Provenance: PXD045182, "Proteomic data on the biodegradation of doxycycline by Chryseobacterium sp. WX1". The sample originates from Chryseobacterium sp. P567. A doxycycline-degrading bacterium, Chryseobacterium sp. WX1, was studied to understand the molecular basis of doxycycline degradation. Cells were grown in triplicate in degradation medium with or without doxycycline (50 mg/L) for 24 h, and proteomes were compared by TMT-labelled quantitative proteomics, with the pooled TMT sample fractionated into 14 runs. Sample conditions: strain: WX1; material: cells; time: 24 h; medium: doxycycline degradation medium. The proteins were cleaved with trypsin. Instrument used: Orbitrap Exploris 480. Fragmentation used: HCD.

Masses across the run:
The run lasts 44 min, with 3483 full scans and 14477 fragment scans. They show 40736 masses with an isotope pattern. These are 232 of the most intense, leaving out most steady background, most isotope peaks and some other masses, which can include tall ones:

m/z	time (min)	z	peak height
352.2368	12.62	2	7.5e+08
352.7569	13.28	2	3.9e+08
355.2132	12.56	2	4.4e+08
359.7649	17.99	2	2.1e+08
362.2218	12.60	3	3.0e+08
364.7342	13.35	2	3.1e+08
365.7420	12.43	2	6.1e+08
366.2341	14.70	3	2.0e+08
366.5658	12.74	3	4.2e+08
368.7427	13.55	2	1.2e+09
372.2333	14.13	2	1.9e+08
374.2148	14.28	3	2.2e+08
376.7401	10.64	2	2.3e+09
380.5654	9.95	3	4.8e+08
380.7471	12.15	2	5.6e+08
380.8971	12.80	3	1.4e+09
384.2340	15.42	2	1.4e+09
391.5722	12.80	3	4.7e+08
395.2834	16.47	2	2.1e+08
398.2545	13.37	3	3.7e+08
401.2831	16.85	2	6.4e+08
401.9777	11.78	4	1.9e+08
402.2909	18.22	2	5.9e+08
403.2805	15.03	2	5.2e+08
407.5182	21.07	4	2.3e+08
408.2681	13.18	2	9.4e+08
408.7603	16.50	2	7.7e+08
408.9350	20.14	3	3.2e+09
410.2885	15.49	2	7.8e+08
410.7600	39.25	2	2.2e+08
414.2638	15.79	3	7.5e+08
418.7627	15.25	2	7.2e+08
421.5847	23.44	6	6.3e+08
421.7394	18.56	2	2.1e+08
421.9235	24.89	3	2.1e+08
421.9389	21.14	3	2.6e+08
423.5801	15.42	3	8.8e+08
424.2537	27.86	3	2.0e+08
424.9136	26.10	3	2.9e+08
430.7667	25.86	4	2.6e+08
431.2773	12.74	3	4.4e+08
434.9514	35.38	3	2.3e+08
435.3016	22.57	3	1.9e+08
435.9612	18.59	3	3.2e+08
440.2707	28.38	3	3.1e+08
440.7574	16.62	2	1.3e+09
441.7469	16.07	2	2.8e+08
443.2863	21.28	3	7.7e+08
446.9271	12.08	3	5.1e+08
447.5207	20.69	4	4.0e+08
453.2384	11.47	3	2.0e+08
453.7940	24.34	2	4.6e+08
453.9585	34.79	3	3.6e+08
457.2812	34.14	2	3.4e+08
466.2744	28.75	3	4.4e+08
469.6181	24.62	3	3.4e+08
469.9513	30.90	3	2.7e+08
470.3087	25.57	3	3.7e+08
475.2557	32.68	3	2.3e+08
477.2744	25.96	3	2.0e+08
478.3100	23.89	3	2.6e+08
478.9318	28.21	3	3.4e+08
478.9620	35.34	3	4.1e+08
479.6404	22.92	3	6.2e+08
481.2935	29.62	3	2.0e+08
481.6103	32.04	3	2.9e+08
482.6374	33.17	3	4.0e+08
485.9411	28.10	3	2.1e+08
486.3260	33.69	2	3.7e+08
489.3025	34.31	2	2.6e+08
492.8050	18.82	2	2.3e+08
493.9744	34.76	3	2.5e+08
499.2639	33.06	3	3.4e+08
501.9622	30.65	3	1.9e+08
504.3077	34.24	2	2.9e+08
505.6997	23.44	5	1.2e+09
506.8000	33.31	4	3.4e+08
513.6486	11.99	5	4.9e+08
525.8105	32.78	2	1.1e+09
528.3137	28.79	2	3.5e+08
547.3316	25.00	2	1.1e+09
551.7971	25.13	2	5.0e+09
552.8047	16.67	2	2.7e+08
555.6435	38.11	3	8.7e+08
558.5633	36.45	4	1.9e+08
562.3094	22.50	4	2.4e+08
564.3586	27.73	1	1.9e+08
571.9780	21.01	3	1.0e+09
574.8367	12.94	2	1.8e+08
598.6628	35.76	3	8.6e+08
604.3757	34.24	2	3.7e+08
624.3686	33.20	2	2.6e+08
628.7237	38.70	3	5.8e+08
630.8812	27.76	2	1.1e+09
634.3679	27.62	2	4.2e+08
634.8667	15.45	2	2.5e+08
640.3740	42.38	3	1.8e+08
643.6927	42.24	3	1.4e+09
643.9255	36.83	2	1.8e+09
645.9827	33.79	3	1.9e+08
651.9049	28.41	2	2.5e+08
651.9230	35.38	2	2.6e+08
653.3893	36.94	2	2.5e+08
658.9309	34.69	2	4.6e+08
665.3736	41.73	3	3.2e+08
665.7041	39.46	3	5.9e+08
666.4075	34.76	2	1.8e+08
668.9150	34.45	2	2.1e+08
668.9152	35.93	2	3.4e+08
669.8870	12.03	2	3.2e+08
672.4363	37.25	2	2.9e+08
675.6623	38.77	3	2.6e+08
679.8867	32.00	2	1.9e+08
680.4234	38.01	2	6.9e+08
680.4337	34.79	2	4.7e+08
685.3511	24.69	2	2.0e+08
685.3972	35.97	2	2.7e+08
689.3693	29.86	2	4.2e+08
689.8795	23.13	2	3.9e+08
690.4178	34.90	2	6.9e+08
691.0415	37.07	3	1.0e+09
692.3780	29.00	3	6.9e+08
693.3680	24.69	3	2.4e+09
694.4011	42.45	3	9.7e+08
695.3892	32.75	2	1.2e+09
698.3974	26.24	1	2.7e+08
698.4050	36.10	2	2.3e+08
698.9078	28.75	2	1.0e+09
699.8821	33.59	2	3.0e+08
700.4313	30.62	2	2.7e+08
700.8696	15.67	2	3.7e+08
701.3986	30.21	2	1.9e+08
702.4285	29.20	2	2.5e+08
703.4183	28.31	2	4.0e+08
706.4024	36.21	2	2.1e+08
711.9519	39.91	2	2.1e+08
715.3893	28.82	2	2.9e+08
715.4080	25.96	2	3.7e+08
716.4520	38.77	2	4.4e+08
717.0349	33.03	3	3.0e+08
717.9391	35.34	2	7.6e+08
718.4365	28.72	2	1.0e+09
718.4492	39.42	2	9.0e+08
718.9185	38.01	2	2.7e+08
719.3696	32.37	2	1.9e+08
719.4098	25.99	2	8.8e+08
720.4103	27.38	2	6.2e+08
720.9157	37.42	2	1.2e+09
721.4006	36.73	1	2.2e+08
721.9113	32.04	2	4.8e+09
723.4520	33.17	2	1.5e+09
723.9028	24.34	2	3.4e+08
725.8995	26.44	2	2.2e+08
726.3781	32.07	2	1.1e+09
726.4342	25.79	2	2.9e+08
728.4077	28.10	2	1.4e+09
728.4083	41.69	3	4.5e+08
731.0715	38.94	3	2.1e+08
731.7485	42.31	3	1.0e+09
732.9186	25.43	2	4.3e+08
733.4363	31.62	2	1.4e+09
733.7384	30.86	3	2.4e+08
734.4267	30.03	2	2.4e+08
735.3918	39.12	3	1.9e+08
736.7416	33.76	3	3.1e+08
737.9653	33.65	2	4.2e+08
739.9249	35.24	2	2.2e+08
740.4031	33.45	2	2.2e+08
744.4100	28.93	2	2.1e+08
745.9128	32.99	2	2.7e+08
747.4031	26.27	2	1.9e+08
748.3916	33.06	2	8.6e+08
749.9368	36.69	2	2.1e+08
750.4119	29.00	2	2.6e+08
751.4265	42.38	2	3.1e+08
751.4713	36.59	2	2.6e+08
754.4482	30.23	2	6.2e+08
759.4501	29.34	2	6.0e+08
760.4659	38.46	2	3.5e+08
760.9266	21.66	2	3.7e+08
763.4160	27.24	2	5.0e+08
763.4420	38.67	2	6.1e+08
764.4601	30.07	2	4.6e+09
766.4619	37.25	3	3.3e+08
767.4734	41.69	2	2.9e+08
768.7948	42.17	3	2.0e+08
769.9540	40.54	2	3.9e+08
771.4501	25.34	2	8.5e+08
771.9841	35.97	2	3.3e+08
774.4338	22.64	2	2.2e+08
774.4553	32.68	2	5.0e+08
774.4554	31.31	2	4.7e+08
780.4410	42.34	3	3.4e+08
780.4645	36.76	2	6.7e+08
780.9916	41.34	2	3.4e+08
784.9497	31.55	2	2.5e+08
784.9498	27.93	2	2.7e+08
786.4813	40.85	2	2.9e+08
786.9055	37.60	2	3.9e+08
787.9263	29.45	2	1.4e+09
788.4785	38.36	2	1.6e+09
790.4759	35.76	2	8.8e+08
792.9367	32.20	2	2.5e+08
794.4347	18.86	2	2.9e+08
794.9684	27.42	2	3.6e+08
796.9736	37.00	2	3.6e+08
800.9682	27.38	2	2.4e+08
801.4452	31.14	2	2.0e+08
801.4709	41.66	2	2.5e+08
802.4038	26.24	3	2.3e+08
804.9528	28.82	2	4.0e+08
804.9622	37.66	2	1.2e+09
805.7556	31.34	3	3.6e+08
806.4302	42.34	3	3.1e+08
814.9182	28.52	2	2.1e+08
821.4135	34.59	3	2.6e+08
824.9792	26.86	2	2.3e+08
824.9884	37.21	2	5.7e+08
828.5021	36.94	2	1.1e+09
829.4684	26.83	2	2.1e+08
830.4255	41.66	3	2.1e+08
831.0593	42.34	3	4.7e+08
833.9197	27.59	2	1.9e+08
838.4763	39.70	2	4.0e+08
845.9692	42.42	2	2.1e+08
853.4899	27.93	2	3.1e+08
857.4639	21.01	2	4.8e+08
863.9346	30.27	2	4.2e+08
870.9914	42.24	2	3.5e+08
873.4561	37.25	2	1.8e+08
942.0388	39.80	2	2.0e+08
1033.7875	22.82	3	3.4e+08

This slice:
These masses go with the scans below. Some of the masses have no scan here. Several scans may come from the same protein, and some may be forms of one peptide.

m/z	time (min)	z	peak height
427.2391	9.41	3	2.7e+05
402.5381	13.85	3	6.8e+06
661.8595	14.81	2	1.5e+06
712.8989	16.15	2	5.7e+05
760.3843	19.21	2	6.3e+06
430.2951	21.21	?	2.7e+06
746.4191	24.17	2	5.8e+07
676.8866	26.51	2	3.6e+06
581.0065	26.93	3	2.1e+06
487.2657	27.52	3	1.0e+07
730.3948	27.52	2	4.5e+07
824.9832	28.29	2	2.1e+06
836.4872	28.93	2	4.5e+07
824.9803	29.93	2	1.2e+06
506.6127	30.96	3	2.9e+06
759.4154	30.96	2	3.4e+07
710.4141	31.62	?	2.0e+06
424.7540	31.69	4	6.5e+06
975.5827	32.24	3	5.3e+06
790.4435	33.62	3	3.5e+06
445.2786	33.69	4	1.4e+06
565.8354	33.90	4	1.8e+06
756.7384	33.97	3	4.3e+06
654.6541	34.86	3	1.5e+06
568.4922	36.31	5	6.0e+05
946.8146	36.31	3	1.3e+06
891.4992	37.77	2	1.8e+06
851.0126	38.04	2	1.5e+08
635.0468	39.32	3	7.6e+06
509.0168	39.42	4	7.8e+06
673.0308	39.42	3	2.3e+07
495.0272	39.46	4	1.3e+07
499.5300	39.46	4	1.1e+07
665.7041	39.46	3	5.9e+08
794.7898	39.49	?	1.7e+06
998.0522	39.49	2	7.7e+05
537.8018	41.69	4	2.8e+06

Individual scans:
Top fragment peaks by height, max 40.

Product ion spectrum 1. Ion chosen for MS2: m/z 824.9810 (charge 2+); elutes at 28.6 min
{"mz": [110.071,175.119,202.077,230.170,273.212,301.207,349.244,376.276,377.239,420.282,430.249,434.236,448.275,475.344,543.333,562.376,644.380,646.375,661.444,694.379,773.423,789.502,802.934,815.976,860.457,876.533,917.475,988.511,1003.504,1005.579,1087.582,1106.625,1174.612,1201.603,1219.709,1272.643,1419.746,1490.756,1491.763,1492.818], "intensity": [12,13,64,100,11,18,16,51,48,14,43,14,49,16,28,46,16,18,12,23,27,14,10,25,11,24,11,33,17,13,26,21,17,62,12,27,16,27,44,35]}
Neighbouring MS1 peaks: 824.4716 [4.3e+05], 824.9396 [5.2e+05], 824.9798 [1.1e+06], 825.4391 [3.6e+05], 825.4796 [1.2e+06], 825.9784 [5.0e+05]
Peak identities: {"230.170": "whole tag", "376.276": "y1", "562.376": "y3", "430.249": "b2", "988.511": "b8", "543.333": "b3", "773.423": "b5", "1087.582": "b9", "815.976": "parent-H2O^2", "876.533": "y7", "1106.625": "y9", "301.207": "b1", "1174.612": "b10", "644.380": "b4", "475.344": "y2", "789.502": "y6", "1005.579": "y8", "661.444": "y4", "1219.709": "y10", "273.212": "a1", "860.457": "b6", "917.475": "b7"}
Putative peptide: [TMT6plex]-AELTESGAVSVK[TMT6plex] (very high)
From: Phosphoenolpyruvate carboxykinase (ATP) (pckA, A0A411DR61, Chryseobacterium indologenes)

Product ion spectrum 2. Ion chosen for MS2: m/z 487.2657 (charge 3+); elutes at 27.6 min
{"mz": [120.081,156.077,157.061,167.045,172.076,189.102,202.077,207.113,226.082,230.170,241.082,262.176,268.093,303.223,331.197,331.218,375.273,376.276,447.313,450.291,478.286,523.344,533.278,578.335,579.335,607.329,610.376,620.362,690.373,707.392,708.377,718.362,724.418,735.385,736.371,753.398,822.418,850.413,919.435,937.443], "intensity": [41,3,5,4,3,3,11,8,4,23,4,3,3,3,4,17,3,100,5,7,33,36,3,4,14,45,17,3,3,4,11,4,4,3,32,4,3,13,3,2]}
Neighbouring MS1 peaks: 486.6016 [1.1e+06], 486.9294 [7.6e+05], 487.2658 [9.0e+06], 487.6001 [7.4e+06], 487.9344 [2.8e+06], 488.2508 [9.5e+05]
Peak identities: {"376.276": "y1", "607.329": "b3", "120.081": "imm. F", "523.344": "y2", "478.286": "b2", "736.371": "b4", "230.170": "whole tag", "610.376": "y3", "331.218": "b1", "579.335": "a3", "850.413": "b5", "708.377": "a4", "450.291": "a2", "707.392": "y4-NH3", "718.362": "b4-H2O", "724.418": "y4", "919.435": "b6-H2O", "262.176": "y2^2", "303.223": "a1", "822.418": "a5", "937.443": "b6"}
Putative peptide: [TMT6plex]-TFEENSFK[TMT6plex] (very high)
From: Pyrroline-5-carboxylate reductase (proC, A0A411DK51, Chryseobacterium indologenes)

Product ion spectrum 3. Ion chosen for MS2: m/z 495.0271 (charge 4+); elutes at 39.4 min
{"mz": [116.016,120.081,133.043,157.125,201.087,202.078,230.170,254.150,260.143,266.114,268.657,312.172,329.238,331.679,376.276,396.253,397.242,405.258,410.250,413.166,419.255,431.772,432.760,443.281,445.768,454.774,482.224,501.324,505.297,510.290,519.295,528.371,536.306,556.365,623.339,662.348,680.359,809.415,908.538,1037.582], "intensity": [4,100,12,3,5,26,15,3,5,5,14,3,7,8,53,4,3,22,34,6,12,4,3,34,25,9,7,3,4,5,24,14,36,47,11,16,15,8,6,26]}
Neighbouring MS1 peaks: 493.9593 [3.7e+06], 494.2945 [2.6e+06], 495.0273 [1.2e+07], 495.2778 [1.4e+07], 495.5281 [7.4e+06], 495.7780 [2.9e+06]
Peak identities: {"120.081": "imm. F", "376.276": "y1", "556.365": "b3", "536.306": "y2", "443.281": "b2", "1037.582": "b8", "662.348": "y4-H2O", "680.359": "y4", "230.170": "whole tag", "268.657": "y2^2", "528.371": "a3", "133.043": "imm. C(cam)", "623.339": "y3", "809.415": "y5-H2O", "331.679": "y4-H2O^2", "329.238": "b1", "482.224": "int(PTT[Dehydrated]AE)", "908.538": "b7", "201.087": "int(AE)", "260.143": "y2-NH3^2", "312.172": "y3^2"}
Putative peptide: [TMT6plex]-VNLPTT[Dehydrated]AEIFGSC[Carbamidomethyl]K[TMT6plex] (low); or [TMT6plex]-VNLPT[Dehydrated]TAEIFGSC[Carbamidomethyl]K[TMT6plex] (low)
From: Phosphoenolpyruvate carboxykinase (ATP) (pckA, A0A411DR61, Chryseobacterium indologenes)

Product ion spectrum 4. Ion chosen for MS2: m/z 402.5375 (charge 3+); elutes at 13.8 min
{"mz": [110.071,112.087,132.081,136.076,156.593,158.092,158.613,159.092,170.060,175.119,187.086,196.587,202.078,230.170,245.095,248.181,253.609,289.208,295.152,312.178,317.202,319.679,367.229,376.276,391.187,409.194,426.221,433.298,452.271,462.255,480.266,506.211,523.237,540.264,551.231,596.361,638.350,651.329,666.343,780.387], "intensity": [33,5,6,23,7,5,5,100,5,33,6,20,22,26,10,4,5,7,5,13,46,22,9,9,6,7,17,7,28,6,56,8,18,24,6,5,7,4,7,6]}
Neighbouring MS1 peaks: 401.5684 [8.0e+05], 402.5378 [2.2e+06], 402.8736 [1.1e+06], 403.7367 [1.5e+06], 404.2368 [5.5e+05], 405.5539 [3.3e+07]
Peak identities: {"159.092": "imm. W", "480.266": "b2", "317.202": "b1", "110.071": "imm. H", "175.119": "y1", "452.271": "a2", "230.170": "whole tag", "540.264": "y4", "136.076": "imm. Y", "523.237": "y4-NH3", "426.221": "y3", "312.178": "y2", "666.343": "b3", "638.350": "a3", "289.208": "a1", "156.593": "y2^2", "409.194": "y3-NH3", "462.255": "b2-H2O", "780.387": "b4", "158.092": "y1-NH3", "112.087": "imm. R-NH3", "295.152": "y2-NH3"}
Putative peptide: [TMT6plex]-SYWNNHR (very high)
From: DUF4199 domain-containing protein (EU348_11400, A0A411DN55, Chryseobacterium indologenes)

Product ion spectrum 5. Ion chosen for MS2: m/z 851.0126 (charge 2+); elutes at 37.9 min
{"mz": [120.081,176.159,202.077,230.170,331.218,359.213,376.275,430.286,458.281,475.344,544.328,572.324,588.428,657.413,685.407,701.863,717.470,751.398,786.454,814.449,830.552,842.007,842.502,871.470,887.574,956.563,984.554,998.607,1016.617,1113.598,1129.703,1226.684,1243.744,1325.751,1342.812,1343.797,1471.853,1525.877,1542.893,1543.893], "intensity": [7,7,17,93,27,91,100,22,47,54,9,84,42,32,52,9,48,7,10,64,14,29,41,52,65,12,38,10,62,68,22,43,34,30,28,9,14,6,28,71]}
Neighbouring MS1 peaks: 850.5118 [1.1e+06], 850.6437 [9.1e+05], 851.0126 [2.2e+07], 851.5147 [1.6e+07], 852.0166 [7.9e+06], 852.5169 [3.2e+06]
Peak identities: {"376.275": "y1", "230.170": "whole tag", "359.213": "b1", "572.324": "b3", "1113.598": "b8", "887.574": "y6", "814.449": "b5", "1016.617": "y7", "475.344": "y2", "685.407": "b4", "871.470": "b6", "717.470": "y4", "458.281": "b2", "1226.684": "b9", "588.428": "y3", "842.502": "parent-NH3^2", "984.554": "b7", "1243.744": "y9", "657.413": "a4", "1325.751": "b10", "842.007": "parent-H2O^2", "1342.812": "y10", "331.218": "a1", "1129.703": "y8", "430.286": "a2", "830.552": "y5", "956.563": "a7", "786.454": "a5", "998.607": "y7-H2O", "544.328": "a3"}
Putative peptide: [TMT6plex]-EVNIEGIEIVK[TMT6plex] (very high)
From: Sugar kinase (EU348_16525, A0A411DQR2, Chryseobacterium indologenes)

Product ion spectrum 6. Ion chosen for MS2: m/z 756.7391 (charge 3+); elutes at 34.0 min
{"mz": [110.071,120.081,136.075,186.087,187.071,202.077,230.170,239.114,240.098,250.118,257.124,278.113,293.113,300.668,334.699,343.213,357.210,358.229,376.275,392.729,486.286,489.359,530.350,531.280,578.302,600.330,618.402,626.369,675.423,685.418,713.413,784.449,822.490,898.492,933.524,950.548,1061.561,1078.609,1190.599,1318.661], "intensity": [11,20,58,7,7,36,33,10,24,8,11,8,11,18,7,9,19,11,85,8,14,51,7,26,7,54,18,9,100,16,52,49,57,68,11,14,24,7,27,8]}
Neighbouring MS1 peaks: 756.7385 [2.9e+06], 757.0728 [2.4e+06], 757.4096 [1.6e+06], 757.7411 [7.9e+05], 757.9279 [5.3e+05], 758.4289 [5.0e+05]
Peak identities: {"675.423": "y4", "376.275": "y1", "898.492": "b6", "136.075": "imm. Y", "822.490": "y5", "600.330": "b3", "713.413": "b4", "489.359": "y2", "784.449": "b5", "230.170": "whole tag", "1190.599": "b8", "1061.561": "b7", "120.081": "imm. F", "618.402": "y3", "685.418": "a4", "486.286": "b2", "950.548": "y6", "358.229": "b1", "293.113": "int(YE)", "257.124": "int(QQ)", "933.524": "y6-NH3", "1318.661": "b9", "278.113": "int(NY)", "250.118": "int(NY-CO)", "1078.609": "y7", "187.071": "int(GE)", "186.087": "int(AN)"}
Putative peptide: [TMT6plex]-QQNIANYEQQFGEIK[TMT6plex] (very high)
From: DUF3467 domain-containing protein (EG352_12245, A0A1Z3W4W6, Chryseobacterium indologenes)

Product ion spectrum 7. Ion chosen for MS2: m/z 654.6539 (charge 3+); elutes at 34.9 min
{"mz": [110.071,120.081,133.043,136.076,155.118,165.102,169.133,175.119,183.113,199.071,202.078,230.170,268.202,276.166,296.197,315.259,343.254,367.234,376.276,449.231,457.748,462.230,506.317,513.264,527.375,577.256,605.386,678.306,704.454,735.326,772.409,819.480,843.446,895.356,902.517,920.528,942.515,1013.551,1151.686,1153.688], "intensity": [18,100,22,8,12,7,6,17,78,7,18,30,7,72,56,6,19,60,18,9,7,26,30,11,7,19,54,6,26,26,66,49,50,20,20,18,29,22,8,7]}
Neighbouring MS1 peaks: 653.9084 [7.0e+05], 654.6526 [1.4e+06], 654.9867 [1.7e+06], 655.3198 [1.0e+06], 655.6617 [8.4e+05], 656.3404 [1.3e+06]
Peak identities: {"120.081": "imm. F", "276.166": "y2", "605.386": "b3", "819.480": "b5", "230.170": "whole tag", "506.317": "b2", "735.326": "y7", "462.230": "y4", "704.454": "b4", "133.043": "imm. C(cam)", "902.517": "b6-H2O", "895.356": "y8", "577.256": "y5", "343.254": "b1", "920.528": "b6", "175.119": "y1", "136.076": "imm. Y", "315.259": "a1", "678.306": "y6"}
Putative peptide: [TMT6plex]-IYVVDTFC[Carbamidomethyl]GTN[Deamidated]ADTR (very high)
From: Phosphoenolpyruvate carboxykinase (ATP) (pckA, A0A411DR61, Chryseobacterium indologenes)

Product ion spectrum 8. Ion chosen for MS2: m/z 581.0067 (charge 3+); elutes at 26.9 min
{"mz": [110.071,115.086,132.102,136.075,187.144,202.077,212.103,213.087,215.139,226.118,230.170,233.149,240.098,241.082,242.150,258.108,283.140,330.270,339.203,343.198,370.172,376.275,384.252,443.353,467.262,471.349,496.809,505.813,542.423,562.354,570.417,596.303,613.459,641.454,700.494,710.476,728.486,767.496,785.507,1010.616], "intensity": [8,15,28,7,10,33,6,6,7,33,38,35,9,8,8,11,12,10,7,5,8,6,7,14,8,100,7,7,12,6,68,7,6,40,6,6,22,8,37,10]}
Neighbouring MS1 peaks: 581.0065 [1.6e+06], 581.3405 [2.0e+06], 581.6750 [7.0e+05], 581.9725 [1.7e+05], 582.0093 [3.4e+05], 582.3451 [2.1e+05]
Peak identities: {"471.349": "b2", "570.417": "b3", "641.454": "b4", "230.170": "whole tag", "785.507": "b6", "233.149": "y2", "226.118": "int(PQ)", "132.102": "y1", "728.486": "b5", "443.353": "a2", "283.140": "int(GPQ)", "542.423": "a3", "258.108": "int(QE)", "330.270": "a1", "1010.616": "b8", "240.098": "int(QE-H2O)", "767.496": "b6-H2O", "370.172": "int(SGPQ)", "242.150": "int(QL)", "467.262": "int(PQLQ)", "496.809": "b8-H2O^2", "384.252": "b6-H2O^2", "215.139": "y2-H2O", "339.203": "int(PQL)", "596.303": "int(PQLQE)", "505.813": "b8^2", "710.476": "b5-H2O", "613.459": "a4", "562.354": "b9^2", "700.494": "a5", "343.198": "y3-H2O"}
Putative peptide: K[TMT6plex]LVASGPQLQEQTI (very high)
From: Phosphoenolpyruvate carboxykinase (ATP) (pckA, A0A411DR61, Chryseobacterium indologenes)

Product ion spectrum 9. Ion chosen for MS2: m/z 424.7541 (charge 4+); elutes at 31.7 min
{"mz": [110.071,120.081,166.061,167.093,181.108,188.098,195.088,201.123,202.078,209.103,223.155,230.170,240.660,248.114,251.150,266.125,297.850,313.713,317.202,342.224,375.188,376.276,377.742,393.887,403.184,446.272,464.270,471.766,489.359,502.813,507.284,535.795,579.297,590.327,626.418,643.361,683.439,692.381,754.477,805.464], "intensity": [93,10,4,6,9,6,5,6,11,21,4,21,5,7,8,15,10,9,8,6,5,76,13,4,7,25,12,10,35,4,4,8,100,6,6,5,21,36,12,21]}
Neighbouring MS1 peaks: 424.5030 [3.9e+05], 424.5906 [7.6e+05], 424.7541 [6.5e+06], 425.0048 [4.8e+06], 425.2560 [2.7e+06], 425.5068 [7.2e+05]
Peak identities: {"579.297": "b3", "110.071": "imm. H", "376.276": "y1", "692.381": "b4", "489.359": "y2", "446.272": "y6^2", "230.170": "whole tag", "683.439": "y4", "805.464": "b5", "209.103": "int(HA)", "266.125": "int(HAG)", "377.742": "y5^2", "464.270": "b2", "754.477": "y5", "120.081": "imm. F", "297.850": "y6^3", "471.766": "b6^2", "313.713": "y3^2", "181.108": "int(HA-CO)", "251.150": "int(LH)", "535.795": "b8^2", "317.202": "b1", "403.184": "int(HAGH)", "342.224": "y4^2", "626.418": "y3", "167.093": "int(GH-CO)", "195.088": "int(GH)", "502.813": "y7^2", "223.155": "int(LH-CO)", "507.284": "b7^2"}
Putative peptide: [TMT6plex]-SFDLLHAGHIK[TMT6plex] (very high)
From: Glycerol-3-phosphate cytidylyltransferase (EG352_00290, A0A1Z3VYK0, Chryseobacterium indologenes)

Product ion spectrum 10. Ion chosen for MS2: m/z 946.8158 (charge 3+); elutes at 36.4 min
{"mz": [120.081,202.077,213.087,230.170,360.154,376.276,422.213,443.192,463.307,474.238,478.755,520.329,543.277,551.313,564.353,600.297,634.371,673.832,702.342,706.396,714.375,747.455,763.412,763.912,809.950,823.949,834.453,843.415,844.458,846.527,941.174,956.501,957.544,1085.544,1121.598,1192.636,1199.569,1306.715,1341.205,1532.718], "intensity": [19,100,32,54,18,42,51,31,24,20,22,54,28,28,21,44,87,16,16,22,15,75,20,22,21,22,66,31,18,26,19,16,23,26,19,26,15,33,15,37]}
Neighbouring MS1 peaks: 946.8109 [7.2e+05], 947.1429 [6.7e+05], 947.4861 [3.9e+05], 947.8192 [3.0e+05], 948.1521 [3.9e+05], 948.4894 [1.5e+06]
Peak identities: {"634.371": "y4", "747.455": "y5", "230.170": "whole tag", "520.329": "y3", "422.213": "b5^2", "600.297": "b8^2", "376.276": "y1", "1532.718": "b11", "1306.715": "y10", "213.087": "int(PD)", "843.415": "b5", "543.277": "b7^2", "551.313": "b3", "1192.636": "y9-NH3", "1085.544": "b7", "846.527": "y6", "463.307": "y2", "478.755": "b6^2", "120.081": "imm. F", "360.154": "int(PDF)", "673.832": "b9^2", "702.342": "b10^2", "956.501": "b6", "714.375": "b4"}
Putative peptide: [TMT6plex]-PSHYELENFGEPDFTVINGSK[TMT6plex] (very high)
From: Phosphoenolpyruvate carboxykinase (ATP) (pckA, A0A411DR61, Chryseobacterium indologenes)

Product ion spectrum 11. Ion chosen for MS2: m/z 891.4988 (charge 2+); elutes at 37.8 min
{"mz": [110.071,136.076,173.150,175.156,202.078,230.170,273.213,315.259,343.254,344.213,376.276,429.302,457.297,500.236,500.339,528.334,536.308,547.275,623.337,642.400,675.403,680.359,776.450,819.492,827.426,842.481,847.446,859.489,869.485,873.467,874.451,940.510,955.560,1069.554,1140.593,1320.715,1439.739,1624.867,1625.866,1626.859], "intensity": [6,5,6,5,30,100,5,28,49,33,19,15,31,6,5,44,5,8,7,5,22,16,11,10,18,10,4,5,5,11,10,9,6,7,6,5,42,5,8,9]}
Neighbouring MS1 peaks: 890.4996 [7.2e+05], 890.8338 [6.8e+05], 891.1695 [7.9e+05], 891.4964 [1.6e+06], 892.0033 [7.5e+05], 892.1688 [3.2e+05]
Peak identities: {"230.170": "whole tag", "343.254": "b1", "1439.739": "y11", "315.259": "a1", "376.276": "y1", "827.426": "y5", "680.359": "y4", "842.481": "b6", "940.510": "y6", "1069.554": "y7", "623.337": "y3", "500.236": "int(PTTAE)", "955.560": "b7", "1140.593": "y8", "536.308": "y2", "642.400": "b4"}
Putative peptide: [TMT6plex]-LPTTAEIFGSC[Carbamidomethyl]K[TMT6plex] (very high)
From: Phosphoenolpyruvate carboxykinase (ATP) (pckA, A0A411DR61, Chryseobacterium indologenes)

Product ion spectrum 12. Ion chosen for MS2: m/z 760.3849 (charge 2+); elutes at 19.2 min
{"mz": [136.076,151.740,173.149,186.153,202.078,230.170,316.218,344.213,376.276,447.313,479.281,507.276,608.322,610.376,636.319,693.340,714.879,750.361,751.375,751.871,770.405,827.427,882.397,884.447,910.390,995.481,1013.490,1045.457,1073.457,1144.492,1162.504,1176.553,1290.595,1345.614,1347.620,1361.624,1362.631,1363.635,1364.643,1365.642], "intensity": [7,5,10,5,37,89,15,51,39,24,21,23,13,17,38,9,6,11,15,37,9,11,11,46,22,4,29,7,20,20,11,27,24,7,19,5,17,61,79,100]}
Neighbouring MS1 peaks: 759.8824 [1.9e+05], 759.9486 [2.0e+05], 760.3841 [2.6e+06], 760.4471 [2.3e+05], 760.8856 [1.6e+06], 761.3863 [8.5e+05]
Peak identities: {"230.170": "whole tag", "344.213": "b1", "884.447": "y6", "376.276": "y1", "636.319": "b3", "751.871": "parent-NH3^2", "1013.490": "y7", "1176.553": "y8", "447.313": "y2", "507.276": "b2", "910.390": "b6", "479.281": "a2", "1073.457": "b7", "1144.492": "b8", "610.376": "y3", "316.218": "a1", "751.375": "parent-H2O^2", "608.322": "a3", "750.361": "b5", "827.427": "y5", "882.397": "a6", "693.340": "b4", "770.405": "y4", "1045.457": "a7", "136.076": "imm. Y", "995.481": "y7-H2O"}
Putative peptide: [TMT6plex]-NYEGGC[Carbamidomethyl]YAK[TMT6plex] (very high)
From: Phosphoenolpyruvate carboxykinase (ATP) (pckA, A0A411DR61, Chryseobacterium indologenes)

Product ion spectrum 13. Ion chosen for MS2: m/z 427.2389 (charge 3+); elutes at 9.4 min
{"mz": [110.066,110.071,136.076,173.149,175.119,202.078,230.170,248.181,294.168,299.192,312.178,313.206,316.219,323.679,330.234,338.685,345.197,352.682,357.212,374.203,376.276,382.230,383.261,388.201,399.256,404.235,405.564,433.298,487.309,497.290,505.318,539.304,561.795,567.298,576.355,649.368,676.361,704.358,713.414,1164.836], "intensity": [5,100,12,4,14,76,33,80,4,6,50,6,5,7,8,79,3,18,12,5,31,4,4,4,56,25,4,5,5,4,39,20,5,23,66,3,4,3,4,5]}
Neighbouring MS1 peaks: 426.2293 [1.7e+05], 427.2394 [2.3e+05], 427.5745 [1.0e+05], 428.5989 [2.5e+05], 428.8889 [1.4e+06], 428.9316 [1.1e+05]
Peak identities: {"110.071": "imm. H", "576.355": "y3", "505.318": "y2", "230.170": "whole tag", "376.276": "y1", "404.235": "b2", "567.298": "b3", "539.304": "a3", "352.682": "b4^2", "357.212": "y4^2", "136.076": "imm. Y", "487.309": "y2-H2O", "713.414": "y4", "388.201": "b5^2", "676.361": "a4", "704.358": "b4"}
Putative peptide: [TMT6plex]-SSYHAEK[TMT6plex] (very high)
From: Lipoyl synthase (lipA, A0A1Z3VXC1, Chryseobacterium indologenes)

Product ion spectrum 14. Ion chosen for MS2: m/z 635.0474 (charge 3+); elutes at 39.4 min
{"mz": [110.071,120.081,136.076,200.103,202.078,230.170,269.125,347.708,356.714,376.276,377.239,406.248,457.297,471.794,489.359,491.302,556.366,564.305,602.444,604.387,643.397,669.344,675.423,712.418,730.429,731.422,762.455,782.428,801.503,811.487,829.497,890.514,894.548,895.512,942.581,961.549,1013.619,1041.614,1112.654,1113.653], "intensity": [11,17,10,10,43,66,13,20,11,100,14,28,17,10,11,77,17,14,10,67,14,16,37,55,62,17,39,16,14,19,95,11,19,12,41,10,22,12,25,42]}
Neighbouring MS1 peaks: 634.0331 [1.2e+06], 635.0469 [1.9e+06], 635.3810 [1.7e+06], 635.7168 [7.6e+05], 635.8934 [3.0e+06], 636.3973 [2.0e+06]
Peak identities: {"376.276": "y1", "829.497": "b6", "491.302": "y2", "604.387": "y3", "230.170": "whole tag", "730.429": "b5", "712.418": "b5-H2O", "942.581": "b7", "762.455": "y5", "675.423": "y4", "1013.619": "b8", "811.487": "b6-H2O", "556.366": "b3", "457.297": "b2", "643.397": "b4", "801.503": "a6", "890.514": "y6", "200.103": "int(AQ)", "961.549": "y7"}
Putative peptide: [TMT6plex]-INVSSVLAQSAIDK[TMT6plex] (very high)
From: ABC transporter ATP-binding protein (EU348_04890, A0A411DTU5, Chryseobacterium indologenes)

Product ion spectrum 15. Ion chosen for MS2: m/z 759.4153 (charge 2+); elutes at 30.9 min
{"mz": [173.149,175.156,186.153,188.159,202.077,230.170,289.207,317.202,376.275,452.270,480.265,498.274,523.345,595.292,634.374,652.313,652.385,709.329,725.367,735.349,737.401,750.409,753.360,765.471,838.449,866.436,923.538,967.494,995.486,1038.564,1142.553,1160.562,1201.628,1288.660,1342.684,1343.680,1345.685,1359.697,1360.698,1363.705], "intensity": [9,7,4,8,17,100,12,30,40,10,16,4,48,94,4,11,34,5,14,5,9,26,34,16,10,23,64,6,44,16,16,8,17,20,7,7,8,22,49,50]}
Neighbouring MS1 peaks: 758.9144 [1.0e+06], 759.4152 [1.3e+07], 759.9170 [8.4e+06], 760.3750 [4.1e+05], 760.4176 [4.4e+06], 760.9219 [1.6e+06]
Peak identities: {"230.170": "whole tag", "595.292": "b3", "923.538": "y6", "523.345": "y2", "995.486": "b7", "376.275": "y1", "753.360": "b5", "652.385": "y3", "317.202": "b1", "750.409": "parent-H2O^2", "866.436": "b6", "1201.628": "y8", "765.471": "y4", "1038.564": "y7", "480.265": "b2", "1142.553": "b8", "725.367": "a5", "289.207": "a1", "652.313": "b4", "452.270": "a2", "838.449": "a6", "967.494": "a7", "735.349": "b5-H2O", "634.374": "y3-H2O"}
Putative peptide: [TMT6plex]-SYDGTIEFK[TMT6plex] (very high)
From: DUF1579 domain-containing protein (EU348_02935, A0A411DIL7, Chryseobacterium indologenes)

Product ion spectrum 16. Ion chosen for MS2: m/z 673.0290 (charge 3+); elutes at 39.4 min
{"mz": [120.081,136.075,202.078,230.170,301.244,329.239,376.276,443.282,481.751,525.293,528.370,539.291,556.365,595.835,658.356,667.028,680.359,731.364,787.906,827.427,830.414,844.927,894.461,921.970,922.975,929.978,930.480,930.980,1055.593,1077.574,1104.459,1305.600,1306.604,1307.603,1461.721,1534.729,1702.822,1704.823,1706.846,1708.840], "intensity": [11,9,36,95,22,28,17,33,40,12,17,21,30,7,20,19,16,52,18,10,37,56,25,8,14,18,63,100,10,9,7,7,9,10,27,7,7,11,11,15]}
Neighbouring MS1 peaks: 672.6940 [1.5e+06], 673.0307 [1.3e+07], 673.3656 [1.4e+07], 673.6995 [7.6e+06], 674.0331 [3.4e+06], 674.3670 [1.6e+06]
Against scan 11, this peptide measures about 235.08 Da heavier. Shared peaks include that scan's y1, y4 and y5. Moved by the same mass: that scan's b6 to 1077.574 (b8 here).
Peak identities: {"230.170": "whole tag", "844.927": "y13^2", "731.364": "y11^2", "443.282": "b2", "556.365": "b3", "329.239": "b1", "1461.721": "y11", "301.244": "a1", "667.028": "parent-H2O^3", "787.906": "y12^2", "376.276": "y1", "528.370": "a3", "680.359": "y4", "120.081": "imm. F", "827.427": "y5", "1077.574": "b8"}
Putative peptide: [TMT6plex]-VNLPTTAEIFGSC[Carbamidomethyl]K[TMT6plex] with a sodium ion in place of a proton (+21.982 Da); the site is not settled (high)
From: Phosphoenolpyruvate carboxykinase (ATP) (pckA, A0A411DR61, Chryseobacterium indologenes)

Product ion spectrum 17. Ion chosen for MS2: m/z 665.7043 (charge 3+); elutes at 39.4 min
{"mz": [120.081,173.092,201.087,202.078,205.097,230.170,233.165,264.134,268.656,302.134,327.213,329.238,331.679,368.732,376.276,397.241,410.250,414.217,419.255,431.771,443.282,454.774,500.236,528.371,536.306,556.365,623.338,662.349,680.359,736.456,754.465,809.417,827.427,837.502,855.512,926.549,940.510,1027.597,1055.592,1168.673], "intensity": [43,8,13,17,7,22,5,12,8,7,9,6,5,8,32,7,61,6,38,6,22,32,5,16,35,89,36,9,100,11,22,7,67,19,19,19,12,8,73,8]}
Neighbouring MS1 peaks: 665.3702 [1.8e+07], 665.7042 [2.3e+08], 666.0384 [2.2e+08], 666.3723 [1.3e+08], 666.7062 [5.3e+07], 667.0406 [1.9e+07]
Compared with scan 16, this peptide measures about 21.97 Da lighter. Recurring here: that scan's b1, b2, b3, y1, y4 and y5. Moved by the same mass: that scan's b8 to 1055.592.
Peak identities: {"680.359": "y4", "556.365": "b3", "1055.592": "b8", "827.427": "y5", "120.081": "imm. F", "623.338": "y3", "536.306": "y2", "376.276": "y1", "754.465": "b5", "443.282": "b2", "230.170": "whole tag", "855.512": "b6", "926.549": "b7", "837.502": "b6-H2O", "528.371": "a3", "201.087": "int(AE)", "940.510": "y6", "736.456": "b5-H2O", "662.349": "y4-H2O", "173.092": "int(TA)", "268.656": "y2^2", "1168.673": "b9", "1027.597": "a8", "302.134": "int(TAE)", "205.097": "int(FG)", "809.417": "y5-H2O", "329.238": "b1", "414.217": "y5^2", "331.679": "y4-H2O^2", "500.236": "int(PTTAE)"}
Putative peptide: [TMT6plex]-VNLPTTAEIFGSC[Carbamidomethyl]K[TMT6plex] (very high)
From: Phosphoenolpyruvate carboxykinase (ATP) (pckA, A0A411DR61, Chryseobacterium indologenes)

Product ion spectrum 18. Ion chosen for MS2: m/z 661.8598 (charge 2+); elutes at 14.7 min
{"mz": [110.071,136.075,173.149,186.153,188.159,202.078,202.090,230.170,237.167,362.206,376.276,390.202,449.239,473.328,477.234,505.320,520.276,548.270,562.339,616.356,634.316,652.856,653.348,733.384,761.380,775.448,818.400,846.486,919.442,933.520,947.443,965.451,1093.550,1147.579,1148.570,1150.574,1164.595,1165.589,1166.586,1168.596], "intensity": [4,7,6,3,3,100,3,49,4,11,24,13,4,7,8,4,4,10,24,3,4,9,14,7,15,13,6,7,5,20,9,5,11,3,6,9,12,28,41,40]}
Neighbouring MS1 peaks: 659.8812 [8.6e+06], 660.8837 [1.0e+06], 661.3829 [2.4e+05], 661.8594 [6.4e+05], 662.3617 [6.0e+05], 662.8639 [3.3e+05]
Peak identities: {"230.170": "whole tag", "562.339": "y3", "376.276": "y1", "933.520": "y7", "761.380": "b5", "653.348": "parent-NH3^2", "390.202": "b1", "775.448": "y5", "362.206": "a1", "548.270": "b3", "652.856": "parent-H2O^2", "947.443": "b7", "477.234": "b2", "846.486": "y6", "733.384": "a5", "818.400": "b6", "449.239": "a2", "520.276": "a3", "505.320": "y2"}
Putative peptide: [TMT6plex]-C[Carbamidomethyl]SANVGEK[TMT6plex] (very high)
From: Phosphoenolpyruvate carboxykinase (ATP) (pckA, A0A411DR61, Chryseobacterium indologenes)

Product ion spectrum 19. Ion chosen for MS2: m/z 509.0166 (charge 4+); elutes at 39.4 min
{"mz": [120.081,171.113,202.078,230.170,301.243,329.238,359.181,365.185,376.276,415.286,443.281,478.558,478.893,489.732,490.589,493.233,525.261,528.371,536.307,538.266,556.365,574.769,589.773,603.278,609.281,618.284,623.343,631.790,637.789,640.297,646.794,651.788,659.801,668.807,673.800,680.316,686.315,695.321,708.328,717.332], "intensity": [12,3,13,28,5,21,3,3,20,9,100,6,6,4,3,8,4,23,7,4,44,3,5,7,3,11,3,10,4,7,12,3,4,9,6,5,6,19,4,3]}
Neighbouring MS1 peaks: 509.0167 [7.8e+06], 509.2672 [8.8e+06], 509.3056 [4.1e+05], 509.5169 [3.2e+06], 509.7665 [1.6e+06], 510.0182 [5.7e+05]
Against scan 17, this peptide measures about 37.95 Da heavier. Recurring here: scan 17's b1, b2, b3, y1, y2 and y3.
Peak identities: {"443.281": "b2", "556.365": "b3", "230.170": "whole tag", "528.371": "a3", "329.238": "b1", "376.276": "y1", "120.081": "imm. F", "415.286": "a2", "536.307": "y2", "640.297": "y9^2", "301.243": "a1", "589.773": "y8^2", "623.343": "y3"}
Putative peptide: [TMT6plex]-VNLPTTAEIFGSC[Carbamidomethyl]K[TMT6plex] plus a calcium ion in place of two protons (+37.947 Da), site not determined (high)
From: Phosphoenolpyruvate carboxykinase (ATP) (pckA, A0A411DR61, Chryseobacterium indologenes)

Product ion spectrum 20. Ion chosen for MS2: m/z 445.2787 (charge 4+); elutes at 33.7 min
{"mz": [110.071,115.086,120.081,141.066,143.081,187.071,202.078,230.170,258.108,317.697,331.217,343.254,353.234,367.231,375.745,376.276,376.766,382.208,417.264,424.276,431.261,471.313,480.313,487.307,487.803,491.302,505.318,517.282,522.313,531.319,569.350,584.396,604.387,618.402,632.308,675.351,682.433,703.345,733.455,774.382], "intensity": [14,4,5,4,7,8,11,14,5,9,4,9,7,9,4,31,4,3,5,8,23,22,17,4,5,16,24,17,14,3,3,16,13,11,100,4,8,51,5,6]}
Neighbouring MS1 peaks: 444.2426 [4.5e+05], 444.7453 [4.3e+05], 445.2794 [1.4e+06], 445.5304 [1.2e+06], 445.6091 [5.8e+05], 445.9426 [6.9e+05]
Peak identities: {"376.276": "y1", "505.318": "y2", "431.261": "b6^2", "480.313": "b2", "230.170": "whole tag", "522.313": "b8-H2O^2", "110.071": "imm. H", "618.402": "y3", "343.254": "b1", "367.231": "b5^2", "317.697": "b4^2", "733.455": "b5", "487.803": "b7^2", "487.307": "y2-H2O", "531.319": "b8^2", "382.208": "int(PGVQ)"}
Putative peptide: [TMT6plex]-LHPGVQLSVLEK[TMT6plex] (very high)
From: Sugar kinase (EU348_16525, A0A411DQR2, Chryseobacterium indologenes)

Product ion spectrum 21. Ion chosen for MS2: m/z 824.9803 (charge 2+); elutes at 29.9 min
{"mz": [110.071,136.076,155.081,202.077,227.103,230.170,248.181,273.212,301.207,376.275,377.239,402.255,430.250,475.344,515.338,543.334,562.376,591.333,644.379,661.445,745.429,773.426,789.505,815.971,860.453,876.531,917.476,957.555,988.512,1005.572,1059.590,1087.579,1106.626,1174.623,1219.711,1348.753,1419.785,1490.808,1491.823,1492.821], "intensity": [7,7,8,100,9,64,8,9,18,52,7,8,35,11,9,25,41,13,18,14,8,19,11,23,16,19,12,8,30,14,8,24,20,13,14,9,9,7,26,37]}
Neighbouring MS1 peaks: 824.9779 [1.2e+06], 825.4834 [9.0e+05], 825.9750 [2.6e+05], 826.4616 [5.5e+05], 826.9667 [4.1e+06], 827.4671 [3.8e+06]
The same precursor as scan 1. The peaks in common include that scan's y2, y3, y4, y6, y7, y8, y9 and y10.
Peak identities: {"230.170": "whole tag", "376.275": "y1", "562.376": "y3", "430.250": "b2", "988.512": "b8", "543.334": "b3", "1087.579": "b9", "815.971": "parent-H2O^2", "1106.626": "y9", "773.426": "b5", "876.531": "y7", "301.207": "b1", "644.379": "b4", "860.453": "b6", "1219.711": "y10", "661.445": "y4", "1005.572": "y8", "1174.623": "b10", "917.476": "b7", "475.344": "y2", "789.505": "y6", "1348.753": "y11", "273.212": "a1", "515.338": "a3", "402.255": "a2", "745.429": "a5", "1059.590": "a9"}
Putative peptide: [TMT6plex]-AELTESGAVSVK[TMT6plex] (very high)
From: Phosphoenolpyruvate carboxykinase (ATP) (pckA, A0A411DR61, Chryseobacterium indologenes)

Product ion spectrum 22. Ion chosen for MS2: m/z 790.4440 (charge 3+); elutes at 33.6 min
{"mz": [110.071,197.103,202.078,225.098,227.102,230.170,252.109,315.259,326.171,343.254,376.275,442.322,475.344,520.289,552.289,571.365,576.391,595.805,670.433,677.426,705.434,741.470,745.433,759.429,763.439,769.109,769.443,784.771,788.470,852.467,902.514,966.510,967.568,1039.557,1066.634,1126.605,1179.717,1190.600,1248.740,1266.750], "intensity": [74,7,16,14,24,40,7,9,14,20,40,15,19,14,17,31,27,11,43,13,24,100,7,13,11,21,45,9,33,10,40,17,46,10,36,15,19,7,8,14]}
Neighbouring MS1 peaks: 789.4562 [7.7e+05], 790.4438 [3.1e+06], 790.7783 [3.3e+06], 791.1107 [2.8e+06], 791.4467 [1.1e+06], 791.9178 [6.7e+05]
Peak identities: {"741.470": "b5", "110.071": "imm. H", "967.568": "b7", "769.443": "parent-CH4SO^3+i", "670.433": "b4", "376.275": "y1", "902.514": "y6-CH4SO", "230.170": "whole tag", "1066.634": "b8", "788.470": "y5-CH4SO", "571.365": "b3", "576.391": "y3", "227.102": "int(PE)", "705.434": "y4", "769.109": "parent-CH4SO^3", "343.254": "b1", "475.344": "y2", "1179.717": "b9", "552.289": "y7^2", "966.510": "y6", "442.322": "b2", "1126.605": "y8-CH4SO", "326.171": "int(PEV)", "225.098": "int(SH)", "1266.750": "b10", "520.289": "y7-CH4SO^2", "759.429": "b12^2", "595.805": "y8^2", "852.467": "y5", "315.259": "a1", "784.771": "parent-NH3^3", "1248.740": "b10-H2O", "1190.600": "y8", "197.103": "int(SH-CO)", "252.109": "int(HN)"}
Putative peptide: [TMT6plex]-LVEVAPEVISHNM[Oxidation]ETVK[TMT6plex] (very high)
From: Lipoyl synthase (lipA, A0A1Z3VXC1, Chryseobacterium indologenes)

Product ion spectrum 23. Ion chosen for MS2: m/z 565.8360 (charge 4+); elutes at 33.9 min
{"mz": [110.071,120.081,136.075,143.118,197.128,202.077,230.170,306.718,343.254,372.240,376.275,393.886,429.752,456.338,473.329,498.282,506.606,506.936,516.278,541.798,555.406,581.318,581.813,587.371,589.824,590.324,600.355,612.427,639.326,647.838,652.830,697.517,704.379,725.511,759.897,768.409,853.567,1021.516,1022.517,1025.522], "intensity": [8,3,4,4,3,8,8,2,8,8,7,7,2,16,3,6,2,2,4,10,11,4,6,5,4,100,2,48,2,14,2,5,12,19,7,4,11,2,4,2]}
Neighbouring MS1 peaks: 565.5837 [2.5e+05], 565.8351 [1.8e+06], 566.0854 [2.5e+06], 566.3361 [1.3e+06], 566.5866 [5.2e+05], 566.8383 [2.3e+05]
Peak identities: {"590.324": "y8^2", "612.427": "b4", "725.511": "b5", "456.338": "b2", "647.838": "y9^2", "704.379": "y10^2", "853.567": "b6", "555.406": "b3", "541.798": "y7^2", "110.071": "imm. H", "230.170": "whole tag", "372.240": "y4^2", "343.254": "b1", "376.275": "y1", "393.886": "y8^3", "759.897": "y11-NH3^2", "498.282": "y6^2", "581.813": "y8-NH3^2", "587.371": "y3", "697.517": "a5", "768.409": "y11^2", "581.318": "y8-H2O^2", "429.752": "y5^2", "639.326": "y9-NH3^2"}
Putative peptide: [TMT6plex]-LIVGLQIDPSHDRPNK[TMT6plex] (very high)
From: Glycerol-3-phosphate cytidylyltransferase (EG352_00290, A0A1Z3VYK0, Chryseobacterium indologenes)

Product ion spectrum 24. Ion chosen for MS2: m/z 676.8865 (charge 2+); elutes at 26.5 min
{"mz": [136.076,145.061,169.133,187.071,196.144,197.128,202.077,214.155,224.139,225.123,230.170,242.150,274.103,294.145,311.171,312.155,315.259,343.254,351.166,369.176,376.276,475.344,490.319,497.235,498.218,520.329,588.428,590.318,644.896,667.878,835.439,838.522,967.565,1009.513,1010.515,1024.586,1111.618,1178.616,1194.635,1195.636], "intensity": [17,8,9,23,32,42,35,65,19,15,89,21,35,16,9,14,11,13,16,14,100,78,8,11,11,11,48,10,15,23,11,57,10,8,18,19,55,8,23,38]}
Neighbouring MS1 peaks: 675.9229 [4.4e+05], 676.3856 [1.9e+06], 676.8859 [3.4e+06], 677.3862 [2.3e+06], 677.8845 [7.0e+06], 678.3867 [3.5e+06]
Peak identities: {"376.276": "y1", "230.170": "whole tag", "475.344": "y2", "214.155": "a2", "838.522": "y5", "1111.618": "y8", "588.428": "y3", "274.103": "int(SGE)", "187.071": "int(GE)", "667.878": "parent-H2O^2", "242.150": "b2", "1024.586": "y7", "224.139": "b2-H2O", "136.076": "imm. Y", "225.123": "b2-NH3", "369.176": "b4-NH3", "312.155": "b3-NH3", "498.218": "b5-NH3", "497.235": "b5-H2O", "967.565": "y6", "311.171": "b3-H2O", "145.061": "int(SG)"}
Putative peptide: QLSGEYSLVK[TMT6plex] (very high)
From: Sugar kinase (EU348_16525, A0A411DQR2, Chryseobacterium indologenes)

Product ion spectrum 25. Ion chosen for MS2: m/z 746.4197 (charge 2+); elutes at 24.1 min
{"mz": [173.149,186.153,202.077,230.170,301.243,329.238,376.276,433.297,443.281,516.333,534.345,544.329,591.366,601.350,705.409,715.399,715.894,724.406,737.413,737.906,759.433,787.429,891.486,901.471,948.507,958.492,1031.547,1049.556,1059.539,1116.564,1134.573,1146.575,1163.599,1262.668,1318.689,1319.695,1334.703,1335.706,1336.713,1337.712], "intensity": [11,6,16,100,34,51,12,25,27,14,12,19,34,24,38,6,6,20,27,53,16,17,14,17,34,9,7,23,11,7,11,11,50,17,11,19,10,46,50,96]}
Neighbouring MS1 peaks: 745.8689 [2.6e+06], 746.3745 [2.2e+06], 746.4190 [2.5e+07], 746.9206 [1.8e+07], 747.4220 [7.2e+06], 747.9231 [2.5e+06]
Peak identities: {"230.170": "whole tag", "737.906": "parent-NH3^2", "329.238": "b1", "1163.599": "y9", "705.409": "y5", "301.243": "a1", "591.366": "y4", "948.507": "y7", "443.281": "b2", "737.413": "parent-H2O^2", "433.297": "y2", "601.350": "b4", "1049.556": "y8", "544.329": "b3", "787.429": "b5", "901.471": "b6", "759.433": "a5", "516.333": "a3", "891.486": "y6", "376.276": "y1", "534.345": "y3", "1059.539": "b8", "1146.575": "y9-NH3", "958.492": "b7", "1116.564": "b9", "1031.547": "y8-H2O"}
Putative peptide: [TMT6plex]-VNTGWNGTGK[TMT6plex] (very high)
From: Phosphoenolpyruvate carboxykinase (ATP) (pckA, A0A411DR61, Chryseobacterium indologenes)

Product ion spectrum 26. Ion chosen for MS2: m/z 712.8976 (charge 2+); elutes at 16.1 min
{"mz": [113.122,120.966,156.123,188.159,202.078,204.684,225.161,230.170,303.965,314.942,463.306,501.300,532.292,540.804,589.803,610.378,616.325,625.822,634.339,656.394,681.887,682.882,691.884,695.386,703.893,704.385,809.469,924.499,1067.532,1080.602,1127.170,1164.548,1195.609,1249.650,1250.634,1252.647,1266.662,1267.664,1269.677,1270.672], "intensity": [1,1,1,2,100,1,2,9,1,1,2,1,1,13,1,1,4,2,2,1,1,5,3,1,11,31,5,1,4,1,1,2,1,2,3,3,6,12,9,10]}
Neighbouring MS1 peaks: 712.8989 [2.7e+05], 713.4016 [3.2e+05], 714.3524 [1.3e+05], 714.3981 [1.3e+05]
Peak identities: {"704.385": "parent-NH3^2", "540.804": "y7^2", "703.893": "parent-H2O^2", "230.170": "whole tag", "809.469": "y5", "616.325": "b3", "463.306": "y2", "610.378": "y3", "501.300": "b2", "924.499": "y6", "532.292": "y7-NH3^2", "1080.602": "y7"}
Putative peptide: [TMT6plex]-DRDQAFSK[TMT6plex] (moderate)
From: Metallophosphoesterase (EU348_14125, A0A411DPF9, Chryseobacterium indologenes), if the peptide is right

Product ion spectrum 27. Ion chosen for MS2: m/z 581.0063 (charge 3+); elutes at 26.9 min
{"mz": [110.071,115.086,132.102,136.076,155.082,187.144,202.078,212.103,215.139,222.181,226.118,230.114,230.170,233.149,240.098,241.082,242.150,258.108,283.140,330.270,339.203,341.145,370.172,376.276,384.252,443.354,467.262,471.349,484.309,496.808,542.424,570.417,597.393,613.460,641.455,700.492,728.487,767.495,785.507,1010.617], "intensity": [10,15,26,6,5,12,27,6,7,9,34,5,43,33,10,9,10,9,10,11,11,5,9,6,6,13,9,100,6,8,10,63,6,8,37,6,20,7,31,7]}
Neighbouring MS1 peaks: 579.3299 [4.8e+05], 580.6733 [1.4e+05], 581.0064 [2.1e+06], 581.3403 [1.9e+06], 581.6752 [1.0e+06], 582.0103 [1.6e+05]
Same precursor as scan 8 and at about the same time. The peaks in common include scan 8's b2, b3, b4, b5, b6, b8, y1 and y2.
Peak identities: {"471.349": "b2", "570.417": "b3", "230.170": "whole tag", "641.455": "b4", "226.118": "int(PQ)", "233.149": "y2", "785.507": "b6", "132.102": "y1", "728.487": "b5", "443.354": "a2", "330.270": "a1", "339.203": "int(PQL)", "542.424": "a3", "283.140": "int(GPQ)", "242.150": "int(QL)", "240.098": "int(QE-H2O)", "258.108": "int(QE)", "370.172": "int(SGPQ)", "467.262": "int(PQLQ)", "613.460": "a4", "496.808": "b8-H2O^2", "1010.617": "b8", "215.139": "y2-H2O", "767.495": "b6-H2O", "384.252": "b6-H2O^2", "700.492": "a5", "212.103": "int(QT-H2O)", "230.114": "int(QT)", "155.082": "int(GP)"}
Putative peptide: K[TMT6plex]LVASGPQLQEQTI (very high)
From: Phosphoenolpyruvate carboxykinase (ATP) (pckA, A0A411DR61, Chryseobacterium indologenes)

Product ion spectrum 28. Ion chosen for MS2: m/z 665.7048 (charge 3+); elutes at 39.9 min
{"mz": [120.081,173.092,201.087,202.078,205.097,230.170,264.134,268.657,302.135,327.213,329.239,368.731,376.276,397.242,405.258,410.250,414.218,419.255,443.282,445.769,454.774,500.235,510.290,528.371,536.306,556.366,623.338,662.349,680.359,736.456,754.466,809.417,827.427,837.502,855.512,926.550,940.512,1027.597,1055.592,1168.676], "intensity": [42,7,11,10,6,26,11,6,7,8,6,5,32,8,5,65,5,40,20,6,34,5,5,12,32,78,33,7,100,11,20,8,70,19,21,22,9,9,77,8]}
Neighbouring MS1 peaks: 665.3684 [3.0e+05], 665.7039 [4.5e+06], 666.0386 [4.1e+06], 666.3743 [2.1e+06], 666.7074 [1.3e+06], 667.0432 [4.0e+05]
The same precursor as scan 17. Recurring here: that scan's y1, y2, y2^2, y3, y4, y5, y5^2 and y6.
Peak identities: {"680.359": "y4", "556.366": "b3", "1055.592": "b8", "827.427": "y5", "120.081": "imm. F", "623.338": "y3", "536.306": "y2", "376.276": "y1", "230.170": "whole tag", "926.550": "b7", "855.512": "b6", "754.466": "b5", "443.282": "b2", "837.502": "b6-H2O", "528.371": "a3", "201.087": "int(AE)", "736.456": "b5-H2O", "940.512": "y6", "1027.597": "a8", "1168.676": "b9", "809.417": "y5-H2O", "662.349": "y4-H2O", "302.135": "int(TAE)", "173.092": "int(TA)", "205.097": "int(FG)", "268.657": "y2^2", "329.239": "b1", "500.235": "int(PTTAE)", "414.218": "y5^2"}
Putative peptide: [TMT6plex]-VNLPTTAEIFGSC[Carbamidomethyl]K[TMT6plex] (very high)
From: Phosphoenolpyruvate carboxykinase (ATP) (pckA, A0A411DR61, Chryseobacterium indologenes)

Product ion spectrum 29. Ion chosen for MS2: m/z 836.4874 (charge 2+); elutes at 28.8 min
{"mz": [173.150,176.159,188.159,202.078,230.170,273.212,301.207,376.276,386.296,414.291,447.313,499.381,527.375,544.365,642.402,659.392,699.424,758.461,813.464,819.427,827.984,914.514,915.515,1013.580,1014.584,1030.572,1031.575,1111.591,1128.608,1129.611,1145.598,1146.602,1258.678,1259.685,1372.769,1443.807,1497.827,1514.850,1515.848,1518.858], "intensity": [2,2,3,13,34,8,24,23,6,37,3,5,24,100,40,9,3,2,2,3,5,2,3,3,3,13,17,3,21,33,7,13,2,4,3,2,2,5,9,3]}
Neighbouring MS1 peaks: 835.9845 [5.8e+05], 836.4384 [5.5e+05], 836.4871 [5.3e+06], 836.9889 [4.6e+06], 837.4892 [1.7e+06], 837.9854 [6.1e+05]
Peak identities: {"544.365": "y3", "642.402": "b4", "414.291": "b2", "230.170": "whole tag", "527.375": "b3", "301.207": "b1", "376.276": "y1", "1128.608": "b9", "1031.575": "y8+i", "1030.572": "y8", "659.392": "y4", "273.212": "a1", "1145.598": "y9", "386.296": "a2", "499.381": "a3", "1014.584": "b8+i", "699.424": "b5", "1013.580": "b8", "1111.591": "b9-NH3", "1258.678": "y10"}
Putative peptide: [TMT6plex]-AIIDGSINDAPK[TMT6plex] (moderate)

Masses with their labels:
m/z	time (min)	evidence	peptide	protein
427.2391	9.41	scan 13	[TMT6plex]-SSYHAEK[TMT6plex]	lipA
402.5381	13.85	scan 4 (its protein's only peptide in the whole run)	[TMT6plex]-SYWNNHR	DUF4199 domain-containing protein (A0A411DN55) (rests on one peptide)
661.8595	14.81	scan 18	[TMT6plex]-C[Carbamidomethyl]SANVGEK[TMT6plex]	pckA
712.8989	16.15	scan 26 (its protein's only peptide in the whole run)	[TMT6plex]-DRDQAFSK[TMT6plex] (uncertain)	Metallophosphoesterase (A0A411DPF9), if the peptide is right (rests on one peptide)
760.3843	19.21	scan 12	[TMT6plex]-NYEGGC[Carbamidomethyl]YAK[TMT6plex]	pckA
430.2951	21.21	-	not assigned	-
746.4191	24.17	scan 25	[TMT6plex]-VNTGWNGTGK[TMT6plex]	pckA
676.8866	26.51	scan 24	QLSGEYSLVK[TMT6plex]	Sugar kinase (A0A411DQR2)
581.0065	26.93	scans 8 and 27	K[TMT6plex]LVASGPQLQEQTI	pckA
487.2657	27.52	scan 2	[TMT6plex]-TFEENSFK[TMT6plex]	proC
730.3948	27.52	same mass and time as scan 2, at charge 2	[TMT6plex]-TFEENSFK[TMT6plex]	proC
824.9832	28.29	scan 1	[TMT6plex]-AELTESGAVSVK[TMT6plex]	pckA
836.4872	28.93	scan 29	[TMT6plex]-AIIDGSINDAPK[TMT6plex] (uncertain)	-
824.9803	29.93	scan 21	[TMT6plex]-AELTESGAVSVK[TMT6plex]	pckA
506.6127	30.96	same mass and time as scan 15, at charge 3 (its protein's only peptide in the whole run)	[TMT6plex]-SYDGTIEFK[TMT6plex]	DUF1579 domain-containing protein (A0A411DIL7) (rests on one peptide)
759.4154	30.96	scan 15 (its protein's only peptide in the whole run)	[TMT6plex]-SYDGTIEFK[TMT6plex]	DUF1579 domain-containing protein (A0A411DIL7) (rests on one peptide)
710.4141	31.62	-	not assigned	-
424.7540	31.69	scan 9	[TMT6plex]-SFDLLHAGHIK[TMT6plex]	Glycerol-3-phosphate cytidylyltransferase (A0A1Z3VYK0)
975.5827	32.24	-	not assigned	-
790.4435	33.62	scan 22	[TMT6plex]-LVEVAPEVISHNM[Oxidation]ETVK[TMT6plex]	lipA
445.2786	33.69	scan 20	[TMT6plex]-LHPGVQLSVLEK[TMT6plex]	Sugar kinase (A0A411DQR2)
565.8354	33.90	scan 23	[TMT6plex]-LIVGLQIDPSHDRPNK[TMT6plex]	Glycerol-3-phosphate cytidylyltransferase (A0A1Z3VYK0)
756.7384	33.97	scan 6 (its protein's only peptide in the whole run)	[TMT6plex]-QQNIANYEQQFGEIK[TMT6plex]	DUF3467 domain-containing protein (A0A1Z3W4W6) (rests on one peptide)
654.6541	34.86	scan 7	[TMT6plex]-IYVVDTFC[Carbamidomethyl]GTN[Deamidated]ADTR	pckA
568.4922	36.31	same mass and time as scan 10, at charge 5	[TMT6plex]-PSHYELENFGEPDFTVINGSK[TMT6plex]	pckA
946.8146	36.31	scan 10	[TMT6plex]-PSHYELENFGEPDFTVINGSK[TMT6plex]	pckA
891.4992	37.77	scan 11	[TMT6plex]-LPTTAEIFGSC[Carbamidomethyl]K[TMT6plex]	pckA
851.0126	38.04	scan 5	[TMT6plex]-EVNIEGIEIVK[TMT6plex]	Sugar kinase (A0A411DQR2)
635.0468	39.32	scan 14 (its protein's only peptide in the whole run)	[TMT6plex]-INVSSVLAQSAIDK[TMT6plex]	ABC transporter ATP-binding protein (A0A411DTU5) (rests on one peptide)
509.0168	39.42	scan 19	[TMT6plex]-VNLPTTAEIFGSC[Carbamidomethyl]K[TMT6plex] with a calcium ion in place of two protons (+37.947 Da) (unlocalised)	pckA
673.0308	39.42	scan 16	[TMT6plex]-VNLPTTAEIFGSC[Carbamidomethyl]K[TMT6plex] + a sodium ion in place of a proton (+21.982 Da) (site open)	pckA
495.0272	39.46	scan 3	[TMT6plex]-VNLPTT[Dehydrated]AEIFGSC[Carbamidomethyl]K[TMT6plex] (site uncertain)	pckA
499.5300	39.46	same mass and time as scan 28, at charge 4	[TMT6plex]-VNLPTTAEIFGSC[Carbamidomethyl]K[TMT6plex]	pckA
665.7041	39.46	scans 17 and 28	[TMT6plex]-VNLPTTAEIFGSC[Carbamidomethyl]K[TMT6plex]	pckA
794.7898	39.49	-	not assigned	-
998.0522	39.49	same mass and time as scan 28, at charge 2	[TMT6plex]-VNLPTTAEIFGSC[Carbamidomethyl]K[TMT6plex]	pckA
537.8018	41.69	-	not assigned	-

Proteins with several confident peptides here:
- Scans 1, 3, 7, 8, 10, 11, 12, 16, 17, 18, 19, 21, 25, 27 and 28: 9 peptides of Phosphoenolpyruvate carboxykinase (ATP) (pckA, A0A411DR61, Chryseobacterium indologenes). These scans cover residues 45-56, 86-99, 112-126, 149-169, 228-235, 275-283, 432-441 and 525-538 of its 538 residues.
- Scans 5, 20 and 24: 3 peptides of Sugar kinase (EU348_16525, A0A411DQR2, Chryseobacterium indologenes). These scans cover residues 65-75, 125-136 and 179-188 of its 307 residues.
- Scans 9 and 23: 2 peptides of Glycerol-3-phosphate cytidylyltransferase (EG352_00290, A0A1Z3VYK0, Chryseobacterium indologenes). These scans cover residues 12-22 and 34-49 of its 150 residues.
- Scans 13 and 22: 2 peptides of Lipoyl synthase (lipA, A0A1Z3VXC1, Chryseobacterium indologenes). These scans cover residues 156-172 and 279-285 of its 288 residues.